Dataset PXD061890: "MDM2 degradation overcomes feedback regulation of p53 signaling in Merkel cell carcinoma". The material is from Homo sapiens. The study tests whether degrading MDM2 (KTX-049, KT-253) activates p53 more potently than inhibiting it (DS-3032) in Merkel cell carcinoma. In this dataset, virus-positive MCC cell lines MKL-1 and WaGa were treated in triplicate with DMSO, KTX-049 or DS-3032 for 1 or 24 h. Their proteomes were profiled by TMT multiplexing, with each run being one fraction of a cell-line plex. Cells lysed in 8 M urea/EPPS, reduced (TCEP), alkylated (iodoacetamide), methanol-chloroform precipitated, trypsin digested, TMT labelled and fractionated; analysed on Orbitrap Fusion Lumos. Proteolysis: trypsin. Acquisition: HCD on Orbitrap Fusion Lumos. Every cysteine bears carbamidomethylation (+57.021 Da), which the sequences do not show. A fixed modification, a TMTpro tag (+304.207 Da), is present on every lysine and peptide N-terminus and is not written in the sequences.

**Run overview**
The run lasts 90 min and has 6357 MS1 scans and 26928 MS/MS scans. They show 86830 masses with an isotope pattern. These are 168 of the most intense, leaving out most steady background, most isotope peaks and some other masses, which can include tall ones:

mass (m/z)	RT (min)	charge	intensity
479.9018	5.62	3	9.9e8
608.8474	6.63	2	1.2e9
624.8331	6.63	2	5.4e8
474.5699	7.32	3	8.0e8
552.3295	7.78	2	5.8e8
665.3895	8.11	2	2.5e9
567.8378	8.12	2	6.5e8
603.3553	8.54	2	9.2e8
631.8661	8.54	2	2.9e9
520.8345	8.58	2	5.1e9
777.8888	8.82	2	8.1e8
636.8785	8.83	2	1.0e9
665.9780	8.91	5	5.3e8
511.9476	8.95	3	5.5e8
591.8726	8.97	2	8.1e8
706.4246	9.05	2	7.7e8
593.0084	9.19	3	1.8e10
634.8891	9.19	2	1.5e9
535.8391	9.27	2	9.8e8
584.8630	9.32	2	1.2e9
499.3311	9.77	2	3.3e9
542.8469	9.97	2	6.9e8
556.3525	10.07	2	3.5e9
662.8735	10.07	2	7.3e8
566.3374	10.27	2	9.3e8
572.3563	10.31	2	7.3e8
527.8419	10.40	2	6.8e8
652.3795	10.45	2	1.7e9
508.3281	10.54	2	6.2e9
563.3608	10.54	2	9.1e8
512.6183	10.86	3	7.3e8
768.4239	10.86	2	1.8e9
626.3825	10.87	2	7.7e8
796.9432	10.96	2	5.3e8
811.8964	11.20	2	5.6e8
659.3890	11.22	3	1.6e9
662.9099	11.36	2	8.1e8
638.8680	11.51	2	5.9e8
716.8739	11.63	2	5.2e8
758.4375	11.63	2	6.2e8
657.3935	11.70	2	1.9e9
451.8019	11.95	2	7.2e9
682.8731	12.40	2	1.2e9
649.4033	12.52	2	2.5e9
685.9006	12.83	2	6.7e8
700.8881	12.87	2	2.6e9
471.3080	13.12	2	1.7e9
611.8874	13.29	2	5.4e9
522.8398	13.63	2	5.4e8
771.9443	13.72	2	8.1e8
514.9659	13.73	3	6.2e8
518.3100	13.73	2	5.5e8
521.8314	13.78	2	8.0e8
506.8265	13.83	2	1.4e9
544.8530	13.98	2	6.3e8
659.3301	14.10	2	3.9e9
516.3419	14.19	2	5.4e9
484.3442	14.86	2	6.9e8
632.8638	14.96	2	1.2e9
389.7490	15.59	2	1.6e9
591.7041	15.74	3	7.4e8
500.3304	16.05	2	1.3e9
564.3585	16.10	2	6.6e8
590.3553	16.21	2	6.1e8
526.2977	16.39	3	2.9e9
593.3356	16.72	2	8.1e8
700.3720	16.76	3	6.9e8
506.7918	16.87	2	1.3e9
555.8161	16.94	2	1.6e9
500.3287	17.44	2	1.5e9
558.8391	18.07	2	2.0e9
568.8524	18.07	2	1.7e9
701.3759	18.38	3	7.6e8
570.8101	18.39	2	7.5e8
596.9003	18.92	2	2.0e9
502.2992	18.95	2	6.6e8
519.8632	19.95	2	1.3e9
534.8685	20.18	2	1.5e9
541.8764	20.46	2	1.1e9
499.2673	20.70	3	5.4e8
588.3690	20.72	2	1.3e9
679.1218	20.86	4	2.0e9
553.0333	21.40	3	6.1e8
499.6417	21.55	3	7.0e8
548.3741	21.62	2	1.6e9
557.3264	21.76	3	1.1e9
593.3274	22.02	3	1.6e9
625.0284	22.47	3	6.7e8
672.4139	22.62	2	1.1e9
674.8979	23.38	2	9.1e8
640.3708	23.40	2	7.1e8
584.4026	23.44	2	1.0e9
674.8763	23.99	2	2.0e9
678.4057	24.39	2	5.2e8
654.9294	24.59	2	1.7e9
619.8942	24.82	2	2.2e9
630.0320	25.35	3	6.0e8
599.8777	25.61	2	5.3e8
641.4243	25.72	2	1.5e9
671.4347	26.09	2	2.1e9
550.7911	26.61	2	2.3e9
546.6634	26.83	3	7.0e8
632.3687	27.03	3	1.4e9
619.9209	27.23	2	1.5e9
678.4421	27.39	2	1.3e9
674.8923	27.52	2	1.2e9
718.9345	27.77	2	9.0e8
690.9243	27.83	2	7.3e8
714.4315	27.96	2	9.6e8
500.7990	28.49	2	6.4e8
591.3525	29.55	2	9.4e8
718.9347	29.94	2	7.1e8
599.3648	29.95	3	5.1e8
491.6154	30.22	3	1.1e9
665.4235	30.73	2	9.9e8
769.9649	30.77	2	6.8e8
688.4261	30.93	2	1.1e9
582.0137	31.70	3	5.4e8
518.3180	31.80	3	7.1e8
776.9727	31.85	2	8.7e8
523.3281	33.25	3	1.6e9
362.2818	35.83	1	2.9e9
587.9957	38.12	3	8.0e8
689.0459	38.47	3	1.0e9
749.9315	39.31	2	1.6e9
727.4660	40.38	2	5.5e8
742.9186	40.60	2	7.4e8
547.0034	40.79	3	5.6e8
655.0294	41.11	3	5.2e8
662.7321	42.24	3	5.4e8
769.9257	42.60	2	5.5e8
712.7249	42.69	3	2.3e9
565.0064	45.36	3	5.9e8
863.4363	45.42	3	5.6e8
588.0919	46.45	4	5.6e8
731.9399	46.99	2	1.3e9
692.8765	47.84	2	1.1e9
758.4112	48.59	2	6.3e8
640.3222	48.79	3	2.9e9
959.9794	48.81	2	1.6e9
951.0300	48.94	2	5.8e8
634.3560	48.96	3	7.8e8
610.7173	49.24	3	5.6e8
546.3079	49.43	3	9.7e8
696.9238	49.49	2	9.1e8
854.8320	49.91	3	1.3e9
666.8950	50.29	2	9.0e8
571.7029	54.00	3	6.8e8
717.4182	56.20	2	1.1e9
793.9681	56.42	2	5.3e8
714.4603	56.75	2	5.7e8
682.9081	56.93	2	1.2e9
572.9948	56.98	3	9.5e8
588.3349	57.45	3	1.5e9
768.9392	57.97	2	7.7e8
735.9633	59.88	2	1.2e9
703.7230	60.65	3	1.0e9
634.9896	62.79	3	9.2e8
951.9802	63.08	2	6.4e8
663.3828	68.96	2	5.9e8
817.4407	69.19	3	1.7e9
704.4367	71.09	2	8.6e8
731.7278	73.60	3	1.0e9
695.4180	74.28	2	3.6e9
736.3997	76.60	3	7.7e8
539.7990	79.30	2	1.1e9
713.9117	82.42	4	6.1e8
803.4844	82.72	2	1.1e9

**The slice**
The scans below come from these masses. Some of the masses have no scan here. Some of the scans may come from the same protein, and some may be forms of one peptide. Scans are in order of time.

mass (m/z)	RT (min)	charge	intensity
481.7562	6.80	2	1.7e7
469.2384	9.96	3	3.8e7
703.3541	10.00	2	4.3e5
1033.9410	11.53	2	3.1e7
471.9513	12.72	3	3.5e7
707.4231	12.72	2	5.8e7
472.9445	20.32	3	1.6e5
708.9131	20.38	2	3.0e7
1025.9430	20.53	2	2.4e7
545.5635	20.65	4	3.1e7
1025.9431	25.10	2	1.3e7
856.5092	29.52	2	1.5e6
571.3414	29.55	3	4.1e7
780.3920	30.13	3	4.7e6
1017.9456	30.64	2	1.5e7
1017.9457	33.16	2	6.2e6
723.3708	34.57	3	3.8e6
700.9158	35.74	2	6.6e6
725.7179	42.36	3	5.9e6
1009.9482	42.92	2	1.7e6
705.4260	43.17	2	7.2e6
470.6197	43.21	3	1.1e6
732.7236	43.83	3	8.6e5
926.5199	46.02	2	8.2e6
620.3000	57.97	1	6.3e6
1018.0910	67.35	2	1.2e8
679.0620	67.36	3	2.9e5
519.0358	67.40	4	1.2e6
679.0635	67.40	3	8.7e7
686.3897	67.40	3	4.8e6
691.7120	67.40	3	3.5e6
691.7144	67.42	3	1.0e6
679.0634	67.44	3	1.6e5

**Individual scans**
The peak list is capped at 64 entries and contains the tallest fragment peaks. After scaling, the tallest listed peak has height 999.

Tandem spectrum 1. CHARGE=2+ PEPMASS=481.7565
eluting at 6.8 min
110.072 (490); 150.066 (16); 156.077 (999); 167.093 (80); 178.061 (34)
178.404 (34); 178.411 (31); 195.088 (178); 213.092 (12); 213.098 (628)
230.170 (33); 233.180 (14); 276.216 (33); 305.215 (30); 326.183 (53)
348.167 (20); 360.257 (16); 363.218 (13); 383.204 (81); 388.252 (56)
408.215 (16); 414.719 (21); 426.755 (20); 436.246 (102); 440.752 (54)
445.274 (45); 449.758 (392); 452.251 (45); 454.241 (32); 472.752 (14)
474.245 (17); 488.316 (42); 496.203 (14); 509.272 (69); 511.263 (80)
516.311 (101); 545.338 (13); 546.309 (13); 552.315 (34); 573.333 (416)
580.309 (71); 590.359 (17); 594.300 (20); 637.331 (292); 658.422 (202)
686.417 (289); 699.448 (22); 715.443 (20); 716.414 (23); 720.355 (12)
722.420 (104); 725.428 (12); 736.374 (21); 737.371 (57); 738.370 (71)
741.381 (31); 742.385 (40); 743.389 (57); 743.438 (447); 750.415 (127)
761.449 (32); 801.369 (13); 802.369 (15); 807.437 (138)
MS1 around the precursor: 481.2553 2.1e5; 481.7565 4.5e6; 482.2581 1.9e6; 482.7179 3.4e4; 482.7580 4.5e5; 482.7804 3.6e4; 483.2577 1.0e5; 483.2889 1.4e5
Peak assignments:
156.077  y1
213.098  y2
326.183  y3
383.204  y4
454.241  y5
511.263  y6
452.251  b1
509.272  b2
580.309  b3
637.331  b4
750.415  b5
807.437  b6
195.088  y2-H2O
445.274  b2-CH4SO
516.311  b3-CH4SO
573.333  b4-CH4SO
686.417  b5-CH4SO
743.438  b6-CH4SO
552.315  a3
722.420  a5
449.758  precursor-CH4SO 2+
472.752  precursor-H2O 2+
110.072  Imm-H
305.215  whole tag
Hits:
1. M(+15.99)GAGLGH (99%)

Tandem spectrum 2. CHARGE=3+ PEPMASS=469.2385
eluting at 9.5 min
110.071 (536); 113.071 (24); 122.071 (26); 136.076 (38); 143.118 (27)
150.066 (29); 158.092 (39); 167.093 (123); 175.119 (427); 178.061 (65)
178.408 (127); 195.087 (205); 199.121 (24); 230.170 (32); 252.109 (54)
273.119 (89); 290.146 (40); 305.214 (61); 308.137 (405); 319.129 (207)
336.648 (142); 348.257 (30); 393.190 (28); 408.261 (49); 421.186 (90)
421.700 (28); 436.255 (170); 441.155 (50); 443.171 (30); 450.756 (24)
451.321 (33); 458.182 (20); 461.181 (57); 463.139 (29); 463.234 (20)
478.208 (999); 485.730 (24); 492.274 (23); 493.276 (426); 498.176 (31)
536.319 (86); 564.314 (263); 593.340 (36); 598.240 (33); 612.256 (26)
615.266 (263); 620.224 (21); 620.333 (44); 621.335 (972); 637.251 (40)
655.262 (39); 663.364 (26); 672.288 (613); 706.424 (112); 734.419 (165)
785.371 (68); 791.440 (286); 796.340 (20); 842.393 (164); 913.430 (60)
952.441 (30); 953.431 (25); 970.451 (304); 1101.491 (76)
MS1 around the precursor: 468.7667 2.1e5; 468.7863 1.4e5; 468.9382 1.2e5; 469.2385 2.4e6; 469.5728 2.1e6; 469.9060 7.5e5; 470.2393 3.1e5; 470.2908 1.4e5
Peak assignments:
175.119  y1
290.146  y2
421.186  y3
478.208  y4
615.266  y5
308.137  y5 2+
672.288  y6
336.648  y6 2+
785.371  y7
393.190  y7 2+
842.393  y8
421.700  y8 2+
913.430  y9
970.451  y10
485.730  y10 2+
436.255  b1
493.276  b2
564.314  b3
621.335  b4
734.419  b5
791.440  b6
158.092  y1-NH3
273.119  y2-NH3
461.181  y4-NH3
598.240  y5-NH3
655.262  y6-NH3
952.441  y10-H2O
953.431  y10-NH3
408.261  a1
536.319  a3
593.340  a4
706.424  a5
463.234  precursor-H2O 3+
167.093  int. GH-CO
195.087  int. GH
252.109  int. GHG
441.155  int. HGMD
110.071  Imm-H
305.214  whole tag
Hits:
1. MGAGLGHGMDR (99%)

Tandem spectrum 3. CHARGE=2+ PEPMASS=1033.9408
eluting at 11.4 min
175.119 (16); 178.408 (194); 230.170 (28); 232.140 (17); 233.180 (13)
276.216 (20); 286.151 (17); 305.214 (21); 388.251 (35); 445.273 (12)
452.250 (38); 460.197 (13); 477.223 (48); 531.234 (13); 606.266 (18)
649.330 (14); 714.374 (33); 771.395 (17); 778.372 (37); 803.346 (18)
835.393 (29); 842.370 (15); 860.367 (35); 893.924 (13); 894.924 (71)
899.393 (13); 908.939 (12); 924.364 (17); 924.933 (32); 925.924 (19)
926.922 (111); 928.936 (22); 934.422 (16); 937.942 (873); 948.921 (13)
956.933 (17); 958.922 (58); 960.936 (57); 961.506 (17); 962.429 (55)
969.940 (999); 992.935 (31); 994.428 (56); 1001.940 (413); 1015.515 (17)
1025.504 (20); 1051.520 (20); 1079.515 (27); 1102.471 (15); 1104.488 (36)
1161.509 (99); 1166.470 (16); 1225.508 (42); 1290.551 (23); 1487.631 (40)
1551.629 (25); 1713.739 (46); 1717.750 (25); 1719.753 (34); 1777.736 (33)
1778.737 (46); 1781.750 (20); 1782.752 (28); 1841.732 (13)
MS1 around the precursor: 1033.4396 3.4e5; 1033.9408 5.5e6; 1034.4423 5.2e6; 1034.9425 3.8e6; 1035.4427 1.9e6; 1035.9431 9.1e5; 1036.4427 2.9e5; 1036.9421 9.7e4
Peak assignments:
175.119  y1
232.140  y2
477.223  y4
606.266  y5
924.364  y9
1225.508  y12
842.370  b5
899.393  b6
460.197  y4-NH3
803.346  y8-CH4SO
860.367  y9-CH4SO
1104.488  y11-CH4SO
1161.509  y12-CH4SO
1290.551  y13-CH4SO
1001.940  precursor-CH4SO 2+
305.214  whole tag
Hits:
1. M(+31.99)GGMEGPFGGGM(+15.99)ENMGR (25%)
2. MGGM(+31.99)EGPFGGGM(+15.99)ENMGR (15%)
Localization is not certain.

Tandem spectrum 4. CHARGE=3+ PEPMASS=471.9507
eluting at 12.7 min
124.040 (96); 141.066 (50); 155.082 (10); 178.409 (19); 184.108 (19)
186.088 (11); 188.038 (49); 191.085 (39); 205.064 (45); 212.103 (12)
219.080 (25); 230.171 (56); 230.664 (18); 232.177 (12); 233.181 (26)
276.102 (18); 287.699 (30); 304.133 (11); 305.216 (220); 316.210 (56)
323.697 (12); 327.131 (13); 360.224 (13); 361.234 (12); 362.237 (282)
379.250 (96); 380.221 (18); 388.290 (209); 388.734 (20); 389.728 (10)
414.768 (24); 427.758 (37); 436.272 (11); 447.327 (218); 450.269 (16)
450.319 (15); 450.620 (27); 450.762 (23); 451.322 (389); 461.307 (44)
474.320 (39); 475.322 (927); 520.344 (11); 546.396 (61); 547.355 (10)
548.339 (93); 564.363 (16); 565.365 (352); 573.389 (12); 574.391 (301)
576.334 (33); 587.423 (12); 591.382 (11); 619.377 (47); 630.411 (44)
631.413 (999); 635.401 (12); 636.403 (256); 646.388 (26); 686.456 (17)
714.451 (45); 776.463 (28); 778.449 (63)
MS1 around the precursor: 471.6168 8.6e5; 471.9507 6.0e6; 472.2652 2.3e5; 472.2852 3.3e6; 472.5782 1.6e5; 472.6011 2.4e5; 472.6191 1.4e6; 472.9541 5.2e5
Peak assignments:
451.322  y1
565.365  y2
636.403  y3
362.237  b1
461.307  b2
574.391  b3
631.413  b4
778.449  b5
547.355  y2-H2O
548.339  y2-NH3
619.377  y3-NH3
776.463  y5-CH4SO
714.451  b5-CH4SO
546.396  a3
450.620  precursor-CH4SO 3+
186.088  int. AN
191.085  int. M(+15.99)A-CO
205.064  int. GM(+15.99)
219.080  int. M(+15.99)A
276.102  int. GM(+15.99)A
305.216  whole tag
Hits:
1. GVLGM(+15.99)ANK (99%)

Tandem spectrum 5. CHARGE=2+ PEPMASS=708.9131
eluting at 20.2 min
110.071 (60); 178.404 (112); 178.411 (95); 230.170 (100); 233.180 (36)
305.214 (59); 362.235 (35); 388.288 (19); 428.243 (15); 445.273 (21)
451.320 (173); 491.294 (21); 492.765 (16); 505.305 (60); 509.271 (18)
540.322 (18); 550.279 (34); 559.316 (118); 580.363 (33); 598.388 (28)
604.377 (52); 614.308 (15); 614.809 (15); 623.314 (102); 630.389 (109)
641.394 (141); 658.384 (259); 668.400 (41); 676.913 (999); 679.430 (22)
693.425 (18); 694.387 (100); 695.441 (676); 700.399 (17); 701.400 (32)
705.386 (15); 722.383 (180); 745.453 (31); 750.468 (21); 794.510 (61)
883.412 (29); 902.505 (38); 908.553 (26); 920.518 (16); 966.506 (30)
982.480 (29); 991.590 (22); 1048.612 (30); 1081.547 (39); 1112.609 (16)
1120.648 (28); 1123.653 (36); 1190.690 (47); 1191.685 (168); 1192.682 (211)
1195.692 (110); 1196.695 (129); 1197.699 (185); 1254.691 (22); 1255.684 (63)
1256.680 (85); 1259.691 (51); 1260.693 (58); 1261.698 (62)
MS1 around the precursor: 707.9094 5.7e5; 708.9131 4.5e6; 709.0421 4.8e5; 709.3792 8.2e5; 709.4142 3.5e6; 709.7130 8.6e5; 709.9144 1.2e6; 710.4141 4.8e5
Peak assignments:
451.320  y1
598.388  y2
695.441  y3
794.510  y4
908.553  y5
362.235  b1
509.271  b2
623.314  b3
722.383  b4
966.506  b6
991.590  y6-CH4SO
445.273  b2-CH4SO
559.316  b3-CH4SO
658.384  b4-CH4SO
902.505  b6-CH4SO
694.387  a4
676.913  precursor-CH4SO 2+
700.399  precursor-NH3 2+
305.214  whole tag
Hits:
1. GM(+15.99)NVPFK (99%)

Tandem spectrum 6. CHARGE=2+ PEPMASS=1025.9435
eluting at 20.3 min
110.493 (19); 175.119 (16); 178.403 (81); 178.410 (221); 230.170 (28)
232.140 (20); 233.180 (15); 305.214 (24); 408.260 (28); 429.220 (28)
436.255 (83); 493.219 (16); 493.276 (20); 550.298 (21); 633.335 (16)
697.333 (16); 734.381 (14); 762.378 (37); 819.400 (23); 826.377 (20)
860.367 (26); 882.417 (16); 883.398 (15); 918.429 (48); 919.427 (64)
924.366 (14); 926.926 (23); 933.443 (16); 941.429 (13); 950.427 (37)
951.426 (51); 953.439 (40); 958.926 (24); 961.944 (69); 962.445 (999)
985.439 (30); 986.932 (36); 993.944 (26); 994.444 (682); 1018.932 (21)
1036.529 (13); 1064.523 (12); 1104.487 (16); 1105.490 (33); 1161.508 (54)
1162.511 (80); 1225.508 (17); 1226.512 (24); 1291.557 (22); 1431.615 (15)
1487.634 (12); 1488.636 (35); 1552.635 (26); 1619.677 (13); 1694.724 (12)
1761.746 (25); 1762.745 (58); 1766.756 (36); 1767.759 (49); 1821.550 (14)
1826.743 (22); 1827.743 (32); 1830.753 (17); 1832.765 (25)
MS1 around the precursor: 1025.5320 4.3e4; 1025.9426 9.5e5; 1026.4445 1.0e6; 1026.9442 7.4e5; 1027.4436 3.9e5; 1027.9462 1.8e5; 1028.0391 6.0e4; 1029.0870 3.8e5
Peak assignments:
175.119  y1
232.140  y2
493.219  y4
924.366  y9
1225.508  y12
436.255  b1
493.276  b2
550.298  b3
697.333  b4
826.377  b5
883.398  b6
429.220  y4-CH4SO
860.367  y9-CH4SO
1104.487  y11-CH4SO
1161.508  y12-CH4SO
633.335  b4-CH4SO
762.378  b5-CH4SO
819.400  b6-CH4SO
962.445  b7-H2O
408.260  a1
993.944  precursor-CH4SO 2+
305.214  whole tag
1226.512  y12 isotope
Hits:
1. MGGM(+15.99)EGPFGGGMENM(+15.99)GR (95%)

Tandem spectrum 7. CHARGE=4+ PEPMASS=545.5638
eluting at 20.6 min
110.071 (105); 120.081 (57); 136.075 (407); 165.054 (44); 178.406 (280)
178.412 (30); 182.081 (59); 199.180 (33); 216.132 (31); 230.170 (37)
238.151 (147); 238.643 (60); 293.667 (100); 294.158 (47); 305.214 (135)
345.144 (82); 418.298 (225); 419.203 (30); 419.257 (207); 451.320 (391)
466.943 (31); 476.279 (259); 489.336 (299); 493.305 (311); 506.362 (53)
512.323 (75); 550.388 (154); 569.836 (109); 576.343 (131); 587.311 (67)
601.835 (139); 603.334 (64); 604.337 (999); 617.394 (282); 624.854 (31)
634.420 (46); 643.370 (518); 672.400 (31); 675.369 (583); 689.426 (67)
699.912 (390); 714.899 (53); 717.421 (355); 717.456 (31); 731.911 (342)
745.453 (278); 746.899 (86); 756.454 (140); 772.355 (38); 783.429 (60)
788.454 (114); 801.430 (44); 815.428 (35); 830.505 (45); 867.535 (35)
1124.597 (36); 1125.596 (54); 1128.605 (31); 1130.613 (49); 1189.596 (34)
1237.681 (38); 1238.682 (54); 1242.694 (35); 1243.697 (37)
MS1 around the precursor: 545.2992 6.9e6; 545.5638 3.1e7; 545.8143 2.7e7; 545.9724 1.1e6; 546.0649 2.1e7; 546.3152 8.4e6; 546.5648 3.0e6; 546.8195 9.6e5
Peak assignments:
451.320  y1
550.388  y2
601.835  y7 2+
675.369  y8 2+
731.911  y9 2+
788.454  y10 2+
419.257  b1
476.279  b2
604.337  b3
717.421  b4
830.505  b5
624.854  b8 2+
746.899  b10 2+
815.428  b11 2+
867.535  y5-CH4SO
569.836  y7-CH4SO 2+
643.370  y8-CH4SO 2+
699.912  y9-CH4SO 2+
756.454  y10-CH4SO 2+
587.311  b3-NH3
576.343  a3
689.426  a4
419.203  int. FDR
110.071  Imm-H
120.081  Imm-F
305.214  whole tag
Hits:
1. NGQLLFDRPM(+15.99)HVK (98%)

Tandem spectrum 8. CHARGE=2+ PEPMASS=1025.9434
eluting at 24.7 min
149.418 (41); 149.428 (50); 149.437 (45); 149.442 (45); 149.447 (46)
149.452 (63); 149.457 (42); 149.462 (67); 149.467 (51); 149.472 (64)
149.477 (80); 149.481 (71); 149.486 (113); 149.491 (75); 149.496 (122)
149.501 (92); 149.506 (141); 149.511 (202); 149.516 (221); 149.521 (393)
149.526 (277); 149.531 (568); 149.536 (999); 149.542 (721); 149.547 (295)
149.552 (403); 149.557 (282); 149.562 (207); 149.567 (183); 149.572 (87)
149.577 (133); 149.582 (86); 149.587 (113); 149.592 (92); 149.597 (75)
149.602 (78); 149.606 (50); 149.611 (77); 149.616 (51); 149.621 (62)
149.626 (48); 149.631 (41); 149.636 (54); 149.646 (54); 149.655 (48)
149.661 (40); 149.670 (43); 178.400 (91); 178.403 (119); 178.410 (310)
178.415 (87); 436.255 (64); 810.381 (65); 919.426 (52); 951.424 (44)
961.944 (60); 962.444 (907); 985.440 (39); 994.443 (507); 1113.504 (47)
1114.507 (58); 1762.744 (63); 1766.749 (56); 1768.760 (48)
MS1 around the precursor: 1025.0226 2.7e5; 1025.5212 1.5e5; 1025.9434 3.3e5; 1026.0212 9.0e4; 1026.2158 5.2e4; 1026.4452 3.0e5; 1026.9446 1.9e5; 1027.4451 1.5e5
Peak assignments:
436.255  b1
810.381  b5
Hits:
1. MGGMEGPFGGGM(+15.99)ENM(+15.99)GR (50%)

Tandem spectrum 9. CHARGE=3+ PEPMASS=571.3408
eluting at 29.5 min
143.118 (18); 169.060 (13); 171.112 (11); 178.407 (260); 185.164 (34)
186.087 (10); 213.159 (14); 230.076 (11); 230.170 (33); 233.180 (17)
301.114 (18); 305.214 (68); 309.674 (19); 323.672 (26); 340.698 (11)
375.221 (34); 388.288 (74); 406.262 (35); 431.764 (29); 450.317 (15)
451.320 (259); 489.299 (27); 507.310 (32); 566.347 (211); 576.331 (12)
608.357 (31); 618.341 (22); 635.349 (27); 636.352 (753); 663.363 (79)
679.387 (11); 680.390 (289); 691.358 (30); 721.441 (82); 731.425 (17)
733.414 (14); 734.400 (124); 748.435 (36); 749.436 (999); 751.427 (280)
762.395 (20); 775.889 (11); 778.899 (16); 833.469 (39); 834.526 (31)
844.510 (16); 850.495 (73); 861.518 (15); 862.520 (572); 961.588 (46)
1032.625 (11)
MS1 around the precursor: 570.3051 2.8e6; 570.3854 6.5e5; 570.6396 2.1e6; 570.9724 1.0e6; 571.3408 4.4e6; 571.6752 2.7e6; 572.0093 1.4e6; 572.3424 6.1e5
Peak assignments:
451.320  y1
566.347  y2
680.390  y3
340.698  y3 2+
751.427  y4
850.495  y5
406.262  b1
507.310  b2
636.352  b3
749.436  b4
862.520  b5
961.588  b6
1032.625  b7
663.363  y3-NH3
733.414  y4-H2O
734.400  y4-NH3
833.469  y5-NH3
489.299  b2-H2O
618.341  b3-H2O
731.425  b4-H2O
844.510  b5-H2O
608.357  a3
721.441  a4
834.526  a5
143.118  int. VA-CO
171.112  int. VA
185.164  int. LV-CO
186.087  int. AN
213.159  int. LV
230.076  int. ND
301.114  int. AND
305.214  whole tag
Hits:
1. TTEILVANDK (99%)

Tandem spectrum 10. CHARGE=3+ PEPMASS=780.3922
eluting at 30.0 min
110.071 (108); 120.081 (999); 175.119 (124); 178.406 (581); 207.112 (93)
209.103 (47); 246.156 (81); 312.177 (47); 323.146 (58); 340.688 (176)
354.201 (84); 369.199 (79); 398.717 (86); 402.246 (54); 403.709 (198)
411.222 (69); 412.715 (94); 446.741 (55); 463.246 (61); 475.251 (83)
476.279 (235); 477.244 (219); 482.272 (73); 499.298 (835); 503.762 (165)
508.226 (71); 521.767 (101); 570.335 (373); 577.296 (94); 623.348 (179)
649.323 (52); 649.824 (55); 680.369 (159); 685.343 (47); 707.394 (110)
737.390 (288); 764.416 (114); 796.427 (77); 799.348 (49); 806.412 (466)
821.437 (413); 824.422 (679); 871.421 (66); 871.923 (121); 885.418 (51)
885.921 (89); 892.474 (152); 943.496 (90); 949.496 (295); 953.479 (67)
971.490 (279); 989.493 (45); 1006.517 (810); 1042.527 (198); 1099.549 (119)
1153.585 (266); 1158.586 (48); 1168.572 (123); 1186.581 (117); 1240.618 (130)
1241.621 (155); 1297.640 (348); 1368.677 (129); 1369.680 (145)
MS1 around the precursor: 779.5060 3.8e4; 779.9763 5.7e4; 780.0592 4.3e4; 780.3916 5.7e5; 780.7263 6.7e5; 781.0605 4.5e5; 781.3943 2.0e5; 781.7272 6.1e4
Peak assignments:
175.119  y1
246.156  y2
402.246  y4
499.298  y5
570.335  y6
707.394  y7
354.201  y7 2+
764.416  y8
821.437  y9
411.222  y9 2+
892.474  y10
446.741  y10 2+
949.496  y11
475.251  y11 2+
1006.517  y12
503.762  y12 2+
1153.585  y13
577.296  y13 2+
1240.618  y14
1297.640  y15
649.323  y15 2+
1368.677  y16
476.279  b2
623.348  b3
680.369  b4
737.390  b5
824.422  b6
971.490  b7
1042.527  b8
1099.549  b9
1186.581  b10
885.418  b17 2+
482.272  y5-NH3
989.493  y12-NH3
806.412  b6-H2O
953.479  b7-H2O
1168.572  b10-H2O
796.427  a6
943.496  a7
1158.586  a10
209.103  int. HA
323.146  int. AGGH
110.071  Imm-H
120.081  Imm-F
649.824  y15 2+ isotope
885.921  b17 2+ isotope
1241.621  y14 isotope
1369.680  y16 isotope
Hits:
1. GNFGGSFAGSFGGAGGHAPGVAR (99%)

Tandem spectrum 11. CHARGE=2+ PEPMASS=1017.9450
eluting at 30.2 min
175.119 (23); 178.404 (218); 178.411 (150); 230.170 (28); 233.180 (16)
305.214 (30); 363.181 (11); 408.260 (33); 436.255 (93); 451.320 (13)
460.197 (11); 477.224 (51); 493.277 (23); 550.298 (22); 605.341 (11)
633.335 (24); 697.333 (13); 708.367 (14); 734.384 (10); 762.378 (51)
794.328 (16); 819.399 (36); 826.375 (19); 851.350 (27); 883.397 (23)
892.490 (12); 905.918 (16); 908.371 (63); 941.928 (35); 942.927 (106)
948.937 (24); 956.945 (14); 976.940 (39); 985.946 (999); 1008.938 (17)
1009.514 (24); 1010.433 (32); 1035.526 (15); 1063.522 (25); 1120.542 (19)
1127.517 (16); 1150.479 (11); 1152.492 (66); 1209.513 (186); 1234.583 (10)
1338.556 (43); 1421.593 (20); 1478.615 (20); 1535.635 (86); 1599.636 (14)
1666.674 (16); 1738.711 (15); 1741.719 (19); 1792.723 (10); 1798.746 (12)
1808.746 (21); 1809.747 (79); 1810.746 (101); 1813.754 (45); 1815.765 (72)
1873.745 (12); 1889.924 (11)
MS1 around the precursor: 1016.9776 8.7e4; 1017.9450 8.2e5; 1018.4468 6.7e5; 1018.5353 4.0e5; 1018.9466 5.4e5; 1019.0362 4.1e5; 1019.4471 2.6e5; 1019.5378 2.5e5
Against scan 6, this peptide measures about 16.00 Da lighter. The peaks in common include scan 6's b1, b2, b3, b4, b5, b6 and y1. Moved by the same mass: scan 6's y4 to 477.224, y9 to 908.371, y12 to 1209.513.
Peak assignments:
175.119  y1
363.181  y3
477.224  y4
794.328  y7
851.350  y8
908.371  y9
1152.492  y11
1209.513  y12
1338.556  y13
1599.636  y16
436.255  b1
493.277  b2
550.298  b3
697.333  b4
826.375  b5
883.397  b6
1127.517  b8
460.197  y4-NH3
1421.593  y14-CH4SO
1478.615  y15-CH4SO
1535.635  y16-CH4SO
633.335  b4-CH4SO
762.378  b5-CH4SO
819.399  b6-CH4SO
1063.522  b8-CH4SO
1120.542  b9-CH4SO
1234.583  b11-CH4SO
408.260  a1
985.946  precursor-CH4SO 2+
1008.938  precursor-H2O 2+
305.214  whole tag
Hits:
1. MGGM(+15.99)EGPFGGGMENMGR (99%)

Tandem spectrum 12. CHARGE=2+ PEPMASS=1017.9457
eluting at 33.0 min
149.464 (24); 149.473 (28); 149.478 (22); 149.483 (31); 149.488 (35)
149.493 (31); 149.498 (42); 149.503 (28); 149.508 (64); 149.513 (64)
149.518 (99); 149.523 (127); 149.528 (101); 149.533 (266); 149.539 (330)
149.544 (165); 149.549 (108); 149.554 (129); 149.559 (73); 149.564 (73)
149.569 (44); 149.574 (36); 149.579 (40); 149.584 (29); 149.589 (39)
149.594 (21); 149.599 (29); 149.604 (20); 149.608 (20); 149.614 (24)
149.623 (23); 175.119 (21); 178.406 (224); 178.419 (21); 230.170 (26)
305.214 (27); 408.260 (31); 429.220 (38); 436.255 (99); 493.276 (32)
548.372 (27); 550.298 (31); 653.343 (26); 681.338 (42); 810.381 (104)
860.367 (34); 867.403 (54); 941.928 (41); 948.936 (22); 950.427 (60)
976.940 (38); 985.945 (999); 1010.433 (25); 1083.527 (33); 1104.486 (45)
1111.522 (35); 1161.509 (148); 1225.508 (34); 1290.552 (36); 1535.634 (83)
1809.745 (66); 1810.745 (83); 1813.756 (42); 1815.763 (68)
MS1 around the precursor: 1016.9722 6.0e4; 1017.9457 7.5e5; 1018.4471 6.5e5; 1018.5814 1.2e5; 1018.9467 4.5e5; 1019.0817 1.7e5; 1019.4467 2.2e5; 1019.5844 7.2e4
The same precursor as scan 11, but 3 min later. A modification may sit on another residue here, which would move the fragments between the two sites. Recurring here: scan 11's b1, b2, b3 and y1.
Peak assignments:
175.119  y1
1225.508  y12
436.255  b1
493.276  b2
550.298  b3
681.338  b4
810.381  b5
867.403  b6
1111.522  b8
429.220  y4-CH4SO
860.367  y9-CH4SO
1104.486  y11-CH4SO
1161.509  y12-CH4SO
1290.552  y13-CH4SO
1535.634  y16-CH4SO
408.260  a1
653.343  a4
1083.527  a8
985.945  precursor-CH4SO 2+
305.214  whole tag
Hits:
1. MGGMEGPFGGGMENM(+15.99)GR (55%)
2. MGGMEGPFGGGM(+15.99)ENMGR (35%)
Localization is not certain.

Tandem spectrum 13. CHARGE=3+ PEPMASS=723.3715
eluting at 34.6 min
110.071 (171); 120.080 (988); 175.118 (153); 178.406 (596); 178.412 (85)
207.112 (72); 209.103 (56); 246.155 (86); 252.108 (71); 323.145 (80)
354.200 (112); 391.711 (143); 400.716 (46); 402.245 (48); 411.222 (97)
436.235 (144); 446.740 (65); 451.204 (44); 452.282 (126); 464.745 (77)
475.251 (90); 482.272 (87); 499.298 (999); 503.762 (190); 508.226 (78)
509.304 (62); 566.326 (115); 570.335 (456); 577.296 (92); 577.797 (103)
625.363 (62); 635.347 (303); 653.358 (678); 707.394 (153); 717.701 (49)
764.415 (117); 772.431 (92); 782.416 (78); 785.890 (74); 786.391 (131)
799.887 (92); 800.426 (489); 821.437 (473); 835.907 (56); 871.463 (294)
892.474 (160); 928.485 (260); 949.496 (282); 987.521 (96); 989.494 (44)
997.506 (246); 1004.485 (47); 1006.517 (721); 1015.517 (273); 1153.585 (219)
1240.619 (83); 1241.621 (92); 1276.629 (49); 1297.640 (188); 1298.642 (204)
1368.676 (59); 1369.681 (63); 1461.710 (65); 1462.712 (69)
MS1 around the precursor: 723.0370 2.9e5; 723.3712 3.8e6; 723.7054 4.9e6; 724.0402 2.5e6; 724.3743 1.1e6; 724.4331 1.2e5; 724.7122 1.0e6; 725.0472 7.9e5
Against scan 10, the neutral mass is about 171.06 Da lighter. Shared peaks include scan 10's y11 2+, y12, y12 2+, y13, y13 2+, y14, y15 and y16. Shifted by that mass: scan 10's b3 to 452.282 (b1 here), b4 to 509.304 (b2 here), b5 to 566.326 (b3 here), b6 to 653.358 (b4 here), b7 to 800.426 (b5 here).
Peak assignments:
175.118  y1
246.155  y2
402.245  y4
499.298  y5
570.335  y6
707.394  y7
354.200  y7 2+
764.415  y8
821.437  y9
411.222  y9 2+
892.474  y10
446.740  y10 2+
949.496  y11
475.251  y11 2+
1006.517  y12
503.762  y12 2+
1153.585  y13
577.296  y13 2+
1240.619  y14
1297.640  y15
1368.676  y16
452.282  b1
509.304  b2
566.326  b3
653.358  b4
800.426  b5
871.463  b6
928.485  b7
1015.517  b8
1276.629  b11
1461.710  b14
799.887  b15 2+
482.272  y5-NH3
989.494  y12-NH3
635.347  b4-H2O
782.416  b5-H2O
625.363  a4
772.431  a5
987.521  a8
717.701  precursor-NH3 3+
209.103  int. HA
252.108  int. GGH
323.145  int. AGGH
110.071  Imm-H
120.080  Imm-F
577.797  y13 2+ isotope
1241.621  y14 isotope
1298.642  y15 isotope
1369.681  y16 isotope
1462.712  b14 isotope
Hits:
1. FGGSFAGSFGGAGGHAPGVAR (99%)

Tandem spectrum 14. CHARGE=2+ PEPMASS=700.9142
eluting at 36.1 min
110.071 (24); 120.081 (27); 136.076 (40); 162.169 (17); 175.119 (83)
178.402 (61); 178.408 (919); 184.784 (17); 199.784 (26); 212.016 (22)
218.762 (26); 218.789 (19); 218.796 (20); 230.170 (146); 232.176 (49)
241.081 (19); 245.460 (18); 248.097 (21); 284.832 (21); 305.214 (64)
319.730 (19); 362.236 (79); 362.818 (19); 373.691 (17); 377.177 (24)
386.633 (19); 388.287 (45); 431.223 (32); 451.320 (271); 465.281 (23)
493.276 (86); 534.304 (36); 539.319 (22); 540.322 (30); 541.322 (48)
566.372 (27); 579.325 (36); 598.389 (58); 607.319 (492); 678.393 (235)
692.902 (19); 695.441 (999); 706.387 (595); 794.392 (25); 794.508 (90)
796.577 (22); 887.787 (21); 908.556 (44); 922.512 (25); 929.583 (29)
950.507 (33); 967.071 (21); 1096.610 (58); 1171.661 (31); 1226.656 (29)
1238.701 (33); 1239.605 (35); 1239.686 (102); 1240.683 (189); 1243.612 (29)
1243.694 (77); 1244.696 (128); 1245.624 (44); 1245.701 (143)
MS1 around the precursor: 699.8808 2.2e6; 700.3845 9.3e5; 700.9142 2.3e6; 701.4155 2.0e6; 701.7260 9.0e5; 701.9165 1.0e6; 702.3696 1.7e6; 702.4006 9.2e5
Against scan 5, the neutral mass is about 16.00 Da lighter. The peaks in common include that scan's b1, y1, y2, y3, y4 and y5. Moved by the same mass: that scan's b2 to 493.276, b3 to 607.319, b4 to 706.387, b6 to 950.507.
Peak assignments:
451.320  y1
598.389  y2
695.441  y3
794.508  y4
908.556  y5
362.236  b1
493.276  b2
607.319  b3
706.387  b4
950.507  b6
465.281  a2
579.325  a3
678.393  a4
922.512  a6
120.081  Imm-F
305.214  whole tag
Hits:
1. GMNVPFK (99%)

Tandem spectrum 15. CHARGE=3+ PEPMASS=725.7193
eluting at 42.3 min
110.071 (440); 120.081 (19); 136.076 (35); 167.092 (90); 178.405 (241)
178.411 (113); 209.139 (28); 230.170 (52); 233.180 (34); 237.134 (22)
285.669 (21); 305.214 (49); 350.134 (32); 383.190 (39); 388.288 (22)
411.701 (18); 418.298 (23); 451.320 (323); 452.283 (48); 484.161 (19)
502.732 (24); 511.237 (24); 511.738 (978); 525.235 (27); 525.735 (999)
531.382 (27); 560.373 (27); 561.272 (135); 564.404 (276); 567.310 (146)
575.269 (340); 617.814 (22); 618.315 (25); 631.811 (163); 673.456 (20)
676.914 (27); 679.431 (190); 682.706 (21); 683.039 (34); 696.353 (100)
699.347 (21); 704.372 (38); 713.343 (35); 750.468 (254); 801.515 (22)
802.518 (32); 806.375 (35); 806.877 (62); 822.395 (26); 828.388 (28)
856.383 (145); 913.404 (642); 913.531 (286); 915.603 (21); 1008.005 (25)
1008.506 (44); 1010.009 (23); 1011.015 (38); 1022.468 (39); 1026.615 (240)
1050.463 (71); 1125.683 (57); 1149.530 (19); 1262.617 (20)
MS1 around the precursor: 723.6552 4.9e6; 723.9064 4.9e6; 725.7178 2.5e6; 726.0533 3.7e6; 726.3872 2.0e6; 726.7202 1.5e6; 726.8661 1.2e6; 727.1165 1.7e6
Peak assignments:
451.320  y1
564.404  y2
679.431  y3
750.468  y4
913.531  y5
1026.615  y6
1125.683  y7
452.283  b1
567.310  b2
696.353  b3
856.383  b4
913.404  b5
1050.463  b6
525.735  b6 2+
1149.530  b7
575.269  b7 2+
1262.617  b8
631.811  b8 2+
713.343  b9 2+
806.375  b11 2+
828.388  a4
1022.468  a6
209.139  int. HV-CO
237.134  int. HV
350.134  int. YAD
484.161  int. ECGH
110.071  Imm-H
120.081  Imm-F
136.076  Imm-Y
305.214  whole tag
806.877  b11 2+ isotope
Hits:
1. FN(+0.98)ECGHVLYADIK (99%)

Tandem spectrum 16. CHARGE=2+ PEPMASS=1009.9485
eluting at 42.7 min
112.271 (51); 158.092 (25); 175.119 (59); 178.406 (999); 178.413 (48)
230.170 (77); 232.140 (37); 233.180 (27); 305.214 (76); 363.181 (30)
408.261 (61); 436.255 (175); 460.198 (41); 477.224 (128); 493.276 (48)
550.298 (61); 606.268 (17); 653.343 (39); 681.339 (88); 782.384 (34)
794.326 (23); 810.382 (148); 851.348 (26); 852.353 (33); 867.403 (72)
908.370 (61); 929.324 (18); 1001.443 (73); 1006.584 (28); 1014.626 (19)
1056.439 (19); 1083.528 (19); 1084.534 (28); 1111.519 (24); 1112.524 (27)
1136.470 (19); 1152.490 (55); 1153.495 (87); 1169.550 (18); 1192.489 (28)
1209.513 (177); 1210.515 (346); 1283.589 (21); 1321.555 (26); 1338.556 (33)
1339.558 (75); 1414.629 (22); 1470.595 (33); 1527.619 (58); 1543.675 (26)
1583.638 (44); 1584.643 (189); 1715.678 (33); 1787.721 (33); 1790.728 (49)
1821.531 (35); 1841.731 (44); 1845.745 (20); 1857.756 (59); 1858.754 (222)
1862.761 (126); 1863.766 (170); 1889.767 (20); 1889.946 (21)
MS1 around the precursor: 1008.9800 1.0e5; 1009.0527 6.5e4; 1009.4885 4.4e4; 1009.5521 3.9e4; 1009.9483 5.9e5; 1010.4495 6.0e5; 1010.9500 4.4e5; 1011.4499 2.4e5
Compared with scan 11, the neutral mass is about 15.99 Da lighter. Recurring here: that scan's y3, y4, y7, y8, y9, y11, y12 and y13. Shifted by that mass: scan 11's b4 to 681.339, b5 to 810.382, b6 to 867.403, b8 to 1111.519, y16 to 1583.638.
Peak assignments:
175.119  y1
232.140  y2
363.181  y3
477.224  y4
606.268  y5
794.326  y7
851.348  y8
908.370  y9
1152.490  y11
1209.513  y12
1338.556  y13
1583.638  y16
436.255  b1
493.276  b2
550.298  b3
681.339  b4
810.382  b5
867.403  b6
1111.519  b8
158.092  y1-NH3
460.198  y4-NH3
1192.489  y12-NH3
408.261  a1
653.343  a4
782.384  a5
1083.528  a8
305.214  whole tag
1112.524  b8 isotope
Hits:
1. MGGMEGPFGGGMENMGR (99%)

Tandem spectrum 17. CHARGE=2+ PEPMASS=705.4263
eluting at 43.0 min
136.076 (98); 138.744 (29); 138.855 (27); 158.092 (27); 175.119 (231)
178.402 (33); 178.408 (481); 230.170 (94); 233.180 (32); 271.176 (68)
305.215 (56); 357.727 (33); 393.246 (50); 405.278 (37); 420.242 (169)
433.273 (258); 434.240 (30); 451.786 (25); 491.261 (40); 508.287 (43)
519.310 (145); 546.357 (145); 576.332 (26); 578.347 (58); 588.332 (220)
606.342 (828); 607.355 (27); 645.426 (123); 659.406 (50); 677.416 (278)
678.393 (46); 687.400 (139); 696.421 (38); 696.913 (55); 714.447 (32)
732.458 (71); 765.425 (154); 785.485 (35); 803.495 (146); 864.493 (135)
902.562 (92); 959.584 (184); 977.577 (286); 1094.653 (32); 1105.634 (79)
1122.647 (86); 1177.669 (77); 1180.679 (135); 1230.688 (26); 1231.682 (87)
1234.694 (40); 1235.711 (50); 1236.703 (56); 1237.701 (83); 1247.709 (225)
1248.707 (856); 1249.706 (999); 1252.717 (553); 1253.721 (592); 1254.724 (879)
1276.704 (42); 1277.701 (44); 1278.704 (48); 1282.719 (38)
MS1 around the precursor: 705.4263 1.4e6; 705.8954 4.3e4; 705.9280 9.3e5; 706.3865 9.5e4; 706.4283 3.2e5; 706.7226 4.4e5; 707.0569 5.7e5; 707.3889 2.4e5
Peak assignments:
175.119  y1
508.287  y4
607.355  y5
678.393  y6
765.425  y7
864.493  y8
977.577  y9
433.273  b1
546.357  b2
645.426  b3
732.458  b4
803.495  b5
902.562  b6
959.584  b7
1122.647  b8
158.092  y1-NH3
271.176  y2-NH3
434.240  y3-NH3
491.261  y4-NH3
714.447  b4-H2O
785.485  b5-H2O
405.278  a1
1094.653  a8
696.421  precursor-H2O 2+
696.913  precursor-NH3 2+
136.076  Imm-Y
305.215  whole tag
Hits:
1. QLVSAVGYLR (99%)

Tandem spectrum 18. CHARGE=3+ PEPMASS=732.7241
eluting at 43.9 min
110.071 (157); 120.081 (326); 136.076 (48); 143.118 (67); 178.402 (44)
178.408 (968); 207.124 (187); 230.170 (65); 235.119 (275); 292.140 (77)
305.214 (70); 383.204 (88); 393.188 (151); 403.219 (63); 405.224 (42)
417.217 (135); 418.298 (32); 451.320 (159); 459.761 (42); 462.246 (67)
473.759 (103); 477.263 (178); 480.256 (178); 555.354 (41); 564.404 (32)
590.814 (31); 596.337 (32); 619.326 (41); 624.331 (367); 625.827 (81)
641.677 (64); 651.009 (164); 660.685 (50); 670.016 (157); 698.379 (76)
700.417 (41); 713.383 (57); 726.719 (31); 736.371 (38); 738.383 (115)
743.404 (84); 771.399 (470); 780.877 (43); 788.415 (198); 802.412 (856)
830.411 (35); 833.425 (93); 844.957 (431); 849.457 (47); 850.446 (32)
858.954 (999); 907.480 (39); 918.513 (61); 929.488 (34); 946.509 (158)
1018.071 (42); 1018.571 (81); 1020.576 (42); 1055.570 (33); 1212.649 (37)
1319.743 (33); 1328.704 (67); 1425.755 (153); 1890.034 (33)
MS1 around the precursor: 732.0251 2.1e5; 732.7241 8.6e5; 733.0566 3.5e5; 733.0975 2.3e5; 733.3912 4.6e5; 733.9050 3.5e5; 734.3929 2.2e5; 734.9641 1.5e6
Peak assignments:
383.204  y4
480.256  y5
849.457  y8
946.509  y9
473.759  y9 2+
1328.704  y12
1425.755  y13
713.383  y13 2+
477.263  b2
624.331  b3
771.399  b4
625.827  b8 2+
738.383  b10 2+
802.412  b11 2+
858.954  b12 2+
907.480  b13 2+
929.488  y9-NH3
850.446  b5-H2O
596.337  a3
743.404  a4
726.719  precursor-H2O 3+
207.124  int. PH-CO
235.119  int. PH
292.140  int. PHG
405.224  int. LPHG
736.371  int. PERPQQ
110.071  Imm-H
120.081  Imm-F
305.214  whole tag
Hits:
1. GDFFPPERPQQLPHGLG (99%)

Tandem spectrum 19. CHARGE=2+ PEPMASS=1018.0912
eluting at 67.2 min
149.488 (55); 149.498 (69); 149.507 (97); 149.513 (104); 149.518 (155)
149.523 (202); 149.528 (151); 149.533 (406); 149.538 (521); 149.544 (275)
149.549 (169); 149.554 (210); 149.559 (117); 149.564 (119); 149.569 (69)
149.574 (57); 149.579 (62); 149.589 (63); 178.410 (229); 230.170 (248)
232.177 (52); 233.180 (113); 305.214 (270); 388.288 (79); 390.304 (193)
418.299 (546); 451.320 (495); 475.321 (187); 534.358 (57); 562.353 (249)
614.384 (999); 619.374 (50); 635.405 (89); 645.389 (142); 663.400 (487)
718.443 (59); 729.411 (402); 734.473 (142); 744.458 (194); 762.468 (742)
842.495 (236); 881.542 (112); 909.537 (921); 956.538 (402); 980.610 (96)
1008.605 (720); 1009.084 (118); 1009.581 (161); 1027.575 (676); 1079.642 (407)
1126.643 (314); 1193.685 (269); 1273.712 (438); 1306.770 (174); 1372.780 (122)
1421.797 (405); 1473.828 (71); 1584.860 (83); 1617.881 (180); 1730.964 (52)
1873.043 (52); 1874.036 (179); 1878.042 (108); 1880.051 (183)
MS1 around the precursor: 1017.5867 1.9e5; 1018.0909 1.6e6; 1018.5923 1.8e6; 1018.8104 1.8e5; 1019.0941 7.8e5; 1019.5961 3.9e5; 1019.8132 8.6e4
Peak assignments:
451.320  y1
614.384  y2
729.411  y3
842.495  y4
956.538  y5
1027.575  y6
1126.643  y7
1273.712  y8
1372.780  y9
1473.828  y10
1617.881  y12
418.299  b1
475.321  b2
562.353  b3
663.400  b4
762.468  b5
909.537  b6
1008.605  b7
1079.642  b8
1193.685  b9
1306.770  b10
1421.797  b11
1584.860  b12
645.389  b4-H2O
744.458  b5-H2O
390.304  a1
534.358  a3
635.405  a4
734.473  a5
881.542  a6
980.610  a7
1009.084  precursor-H2O 2+
1009.581  precursor-NH3 2+
305.214  whole tag
Hits:
1. LGSTVFVANLDYK (99%)

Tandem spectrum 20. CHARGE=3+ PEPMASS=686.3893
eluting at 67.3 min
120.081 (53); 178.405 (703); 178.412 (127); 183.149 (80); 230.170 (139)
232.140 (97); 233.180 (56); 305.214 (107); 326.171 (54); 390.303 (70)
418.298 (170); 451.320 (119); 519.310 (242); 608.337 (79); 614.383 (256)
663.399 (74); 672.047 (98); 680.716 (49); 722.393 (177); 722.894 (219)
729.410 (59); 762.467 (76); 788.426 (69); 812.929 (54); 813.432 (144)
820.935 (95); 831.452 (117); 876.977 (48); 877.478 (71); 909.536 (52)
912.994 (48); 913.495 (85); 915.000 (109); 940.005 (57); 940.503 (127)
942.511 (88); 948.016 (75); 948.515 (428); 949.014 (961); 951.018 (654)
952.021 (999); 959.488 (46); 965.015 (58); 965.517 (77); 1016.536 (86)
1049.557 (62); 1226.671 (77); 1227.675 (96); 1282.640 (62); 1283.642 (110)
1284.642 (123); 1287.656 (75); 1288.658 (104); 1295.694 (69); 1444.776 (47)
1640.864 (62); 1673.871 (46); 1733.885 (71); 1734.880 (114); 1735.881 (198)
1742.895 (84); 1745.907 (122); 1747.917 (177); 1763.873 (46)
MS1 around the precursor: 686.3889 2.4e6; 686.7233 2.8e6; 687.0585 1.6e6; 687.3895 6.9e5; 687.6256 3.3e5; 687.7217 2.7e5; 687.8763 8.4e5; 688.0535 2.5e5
Peak assignments:
451.320  y1
614.383  y2
1049.557  y6
1295.694  y8
418.298  b1
663.399  b4
762.467  b5
909.536  b6
390.303  a1
680.716  precursor-NH3 3+
120.081  Imm-F
305.214  whole tag
Hits:
1. LGSTVFVANLDYK and a sodium ion in place of a proton (+21.982 Da), position not fixed by the fragments (40%)

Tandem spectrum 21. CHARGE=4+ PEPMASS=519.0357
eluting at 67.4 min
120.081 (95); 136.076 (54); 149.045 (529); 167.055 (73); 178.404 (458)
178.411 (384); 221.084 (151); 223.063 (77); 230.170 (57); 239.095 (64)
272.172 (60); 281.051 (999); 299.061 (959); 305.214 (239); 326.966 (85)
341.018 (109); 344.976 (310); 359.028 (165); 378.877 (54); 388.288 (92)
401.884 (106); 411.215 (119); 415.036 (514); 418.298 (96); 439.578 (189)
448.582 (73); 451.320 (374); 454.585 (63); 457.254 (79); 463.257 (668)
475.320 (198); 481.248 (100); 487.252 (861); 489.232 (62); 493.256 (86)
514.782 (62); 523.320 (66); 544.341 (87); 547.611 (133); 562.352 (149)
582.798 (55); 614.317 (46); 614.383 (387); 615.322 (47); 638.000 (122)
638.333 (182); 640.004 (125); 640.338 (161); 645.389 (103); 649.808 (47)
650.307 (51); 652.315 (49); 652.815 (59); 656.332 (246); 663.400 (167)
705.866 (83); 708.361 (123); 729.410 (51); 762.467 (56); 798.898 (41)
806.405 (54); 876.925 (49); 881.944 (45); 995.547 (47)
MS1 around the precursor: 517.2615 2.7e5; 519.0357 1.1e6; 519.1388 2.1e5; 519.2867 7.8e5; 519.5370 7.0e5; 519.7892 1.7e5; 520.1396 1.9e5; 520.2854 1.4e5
Against scan 19, the neutral mass is about 37.95 Da heavier. Recurring here: scan 19's b1, b2, b3, b4, b5, y1 and y2.
Peak assignments:
451.320  y1
614.383  y2
582.798  y7 2+
656.332  y8 2+
705.866  y9 2+
418.298  b1
475.320  b2
562.352  b3
663.400  b4
762.467  b5
489.232  y5-NH3 2+
544.341  b3-H2O
645.389  b4-H2O
514.782  precursor-NH3 4+
120.081  Imm-F
136.076  Imm-Y
305.214  whole tag
Hits:
1. LGSTVFVANLDYK plus a calcium ion in place of two protons (+37.947 Da), site not determined (90%)

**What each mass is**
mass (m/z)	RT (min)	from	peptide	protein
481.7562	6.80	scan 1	M(+15.99)GAGLGH	HNRNPM
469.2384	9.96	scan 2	MGAGLGHGMDR	HNRNPM
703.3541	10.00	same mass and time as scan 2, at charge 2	MGAGLGHGMDR	HNRNPM
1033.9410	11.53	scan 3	M(+31.99)GGMEGPFGGGM(+15.99)ENMGR (only a guess)	HNRNPM, if the peptide is right
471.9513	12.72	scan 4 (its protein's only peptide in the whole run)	GVLGM(+15.99)ANK	PPIL6 (rests on one peptide)
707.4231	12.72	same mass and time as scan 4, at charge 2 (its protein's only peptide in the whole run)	GVLGM(+15.99)ANK	PPIL6 (rests on one peptide)
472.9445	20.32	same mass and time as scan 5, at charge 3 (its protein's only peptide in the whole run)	GM(+15.99)NVPFK	LAMTOR4 (rests on one peptide)
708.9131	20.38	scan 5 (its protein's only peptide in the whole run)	GM(+15.99)NVPFK	LAMTOR4 (rests on one peptide)
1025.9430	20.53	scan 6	MGGM(+15.99)EGPFGGGMENM(+15.99)GR	HNRNPM
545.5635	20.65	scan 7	NGQLLFDRPM(+15.99)HVK	HNRNPM
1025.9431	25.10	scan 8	MGGMEGPFGGGM(+15.99)ENM(+15.99)GR (uncertain)	HNRNPM, if the peptide is right
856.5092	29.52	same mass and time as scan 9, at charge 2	TTEILVANDK	PASK
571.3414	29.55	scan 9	TTEILVANDK	PASK
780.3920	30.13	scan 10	GNFGGSFAGSFGGAGGHAPGVAR	HNRNPM
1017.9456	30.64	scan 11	MGGM(+15.99)EGPFGGGMENMGR	HNRNPM
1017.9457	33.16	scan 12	MGGMEGPFGGGMENM(+15.99)GR (site uncertain)	HNRNPM
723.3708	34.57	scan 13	FGGSFAGSFGGAGGHAPGVAR	HNRNPM
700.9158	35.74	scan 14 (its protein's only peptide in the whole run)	GMNVPFK	LAMTOR4 (rests on one peptide)
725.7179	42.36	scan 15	FN(+0.98)ECGHVLYADIK	HNRNPM
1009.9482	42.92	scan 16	MGGMEGPFGGGMENMGR	HNRNPM
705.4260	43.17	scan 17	QLVSAVGYLR	PASK
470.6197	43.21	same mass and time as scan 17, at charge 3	QLVSAVGYLR	PASK
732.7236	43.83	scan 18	GDFFPPERPQQLPHGLG	HNRNPM
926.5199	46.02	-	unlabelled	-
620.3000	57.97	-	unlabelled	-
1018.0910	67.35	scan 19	LGSTVFVANLDYK	HNRNPM
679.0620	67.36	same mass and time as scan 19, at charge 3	LGSTVFVANLDYK	HNRNPM
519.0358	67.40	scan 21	LGSTVFVANLDYK and a calcium ion in place of two protons (+37.947 Da), position not fixed by the fragments	HNRNPM
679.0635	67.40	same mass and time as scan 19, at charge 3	LGSTVFVANLDYK	HNRNPM
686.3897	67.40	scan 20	LGSTVFVANLDYK, carrying a sodium ion in place of a proton (+21.982 Da) at an undetermined site (only a guess)	HNRNPM, if the peptide is right
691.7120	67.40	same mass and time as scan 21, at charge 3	LGSTVFVANLDYK with a calcium ion in place of two protons (+37.947 Da); the site is not settled	HNRNPM
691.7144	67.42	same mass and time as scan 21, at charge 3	LGSTVFVANLDYK plus a calcium ion in place of two protons (+37.947 Da), site not determined	HNRNPM
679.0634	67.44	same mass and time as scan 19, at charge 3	LGSTVFVANLDYK	HNRNPM

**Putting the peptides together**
- Scans 1, 2, 6, 7, 10, 11, 12, 13, 15, 16, 18, 19 and 21: 9 peptides of Heterogeneous nuclear ribonucleoprotein M (HNRNPM, P52272). These scans cover residues 202-214, 265-277, 286-302, 346-362, 419-429, 628-650 and 673-685 of its 730 residues. Scans 3, 8 and 20 may belong here too.
- Scans 9 and 17: 2 peptides of PAS domain-containing serine/threonine-protein kinase (PASK, Q96RG2). These scans cover residues 141-150 and 1111-1120 of its 1323 residues.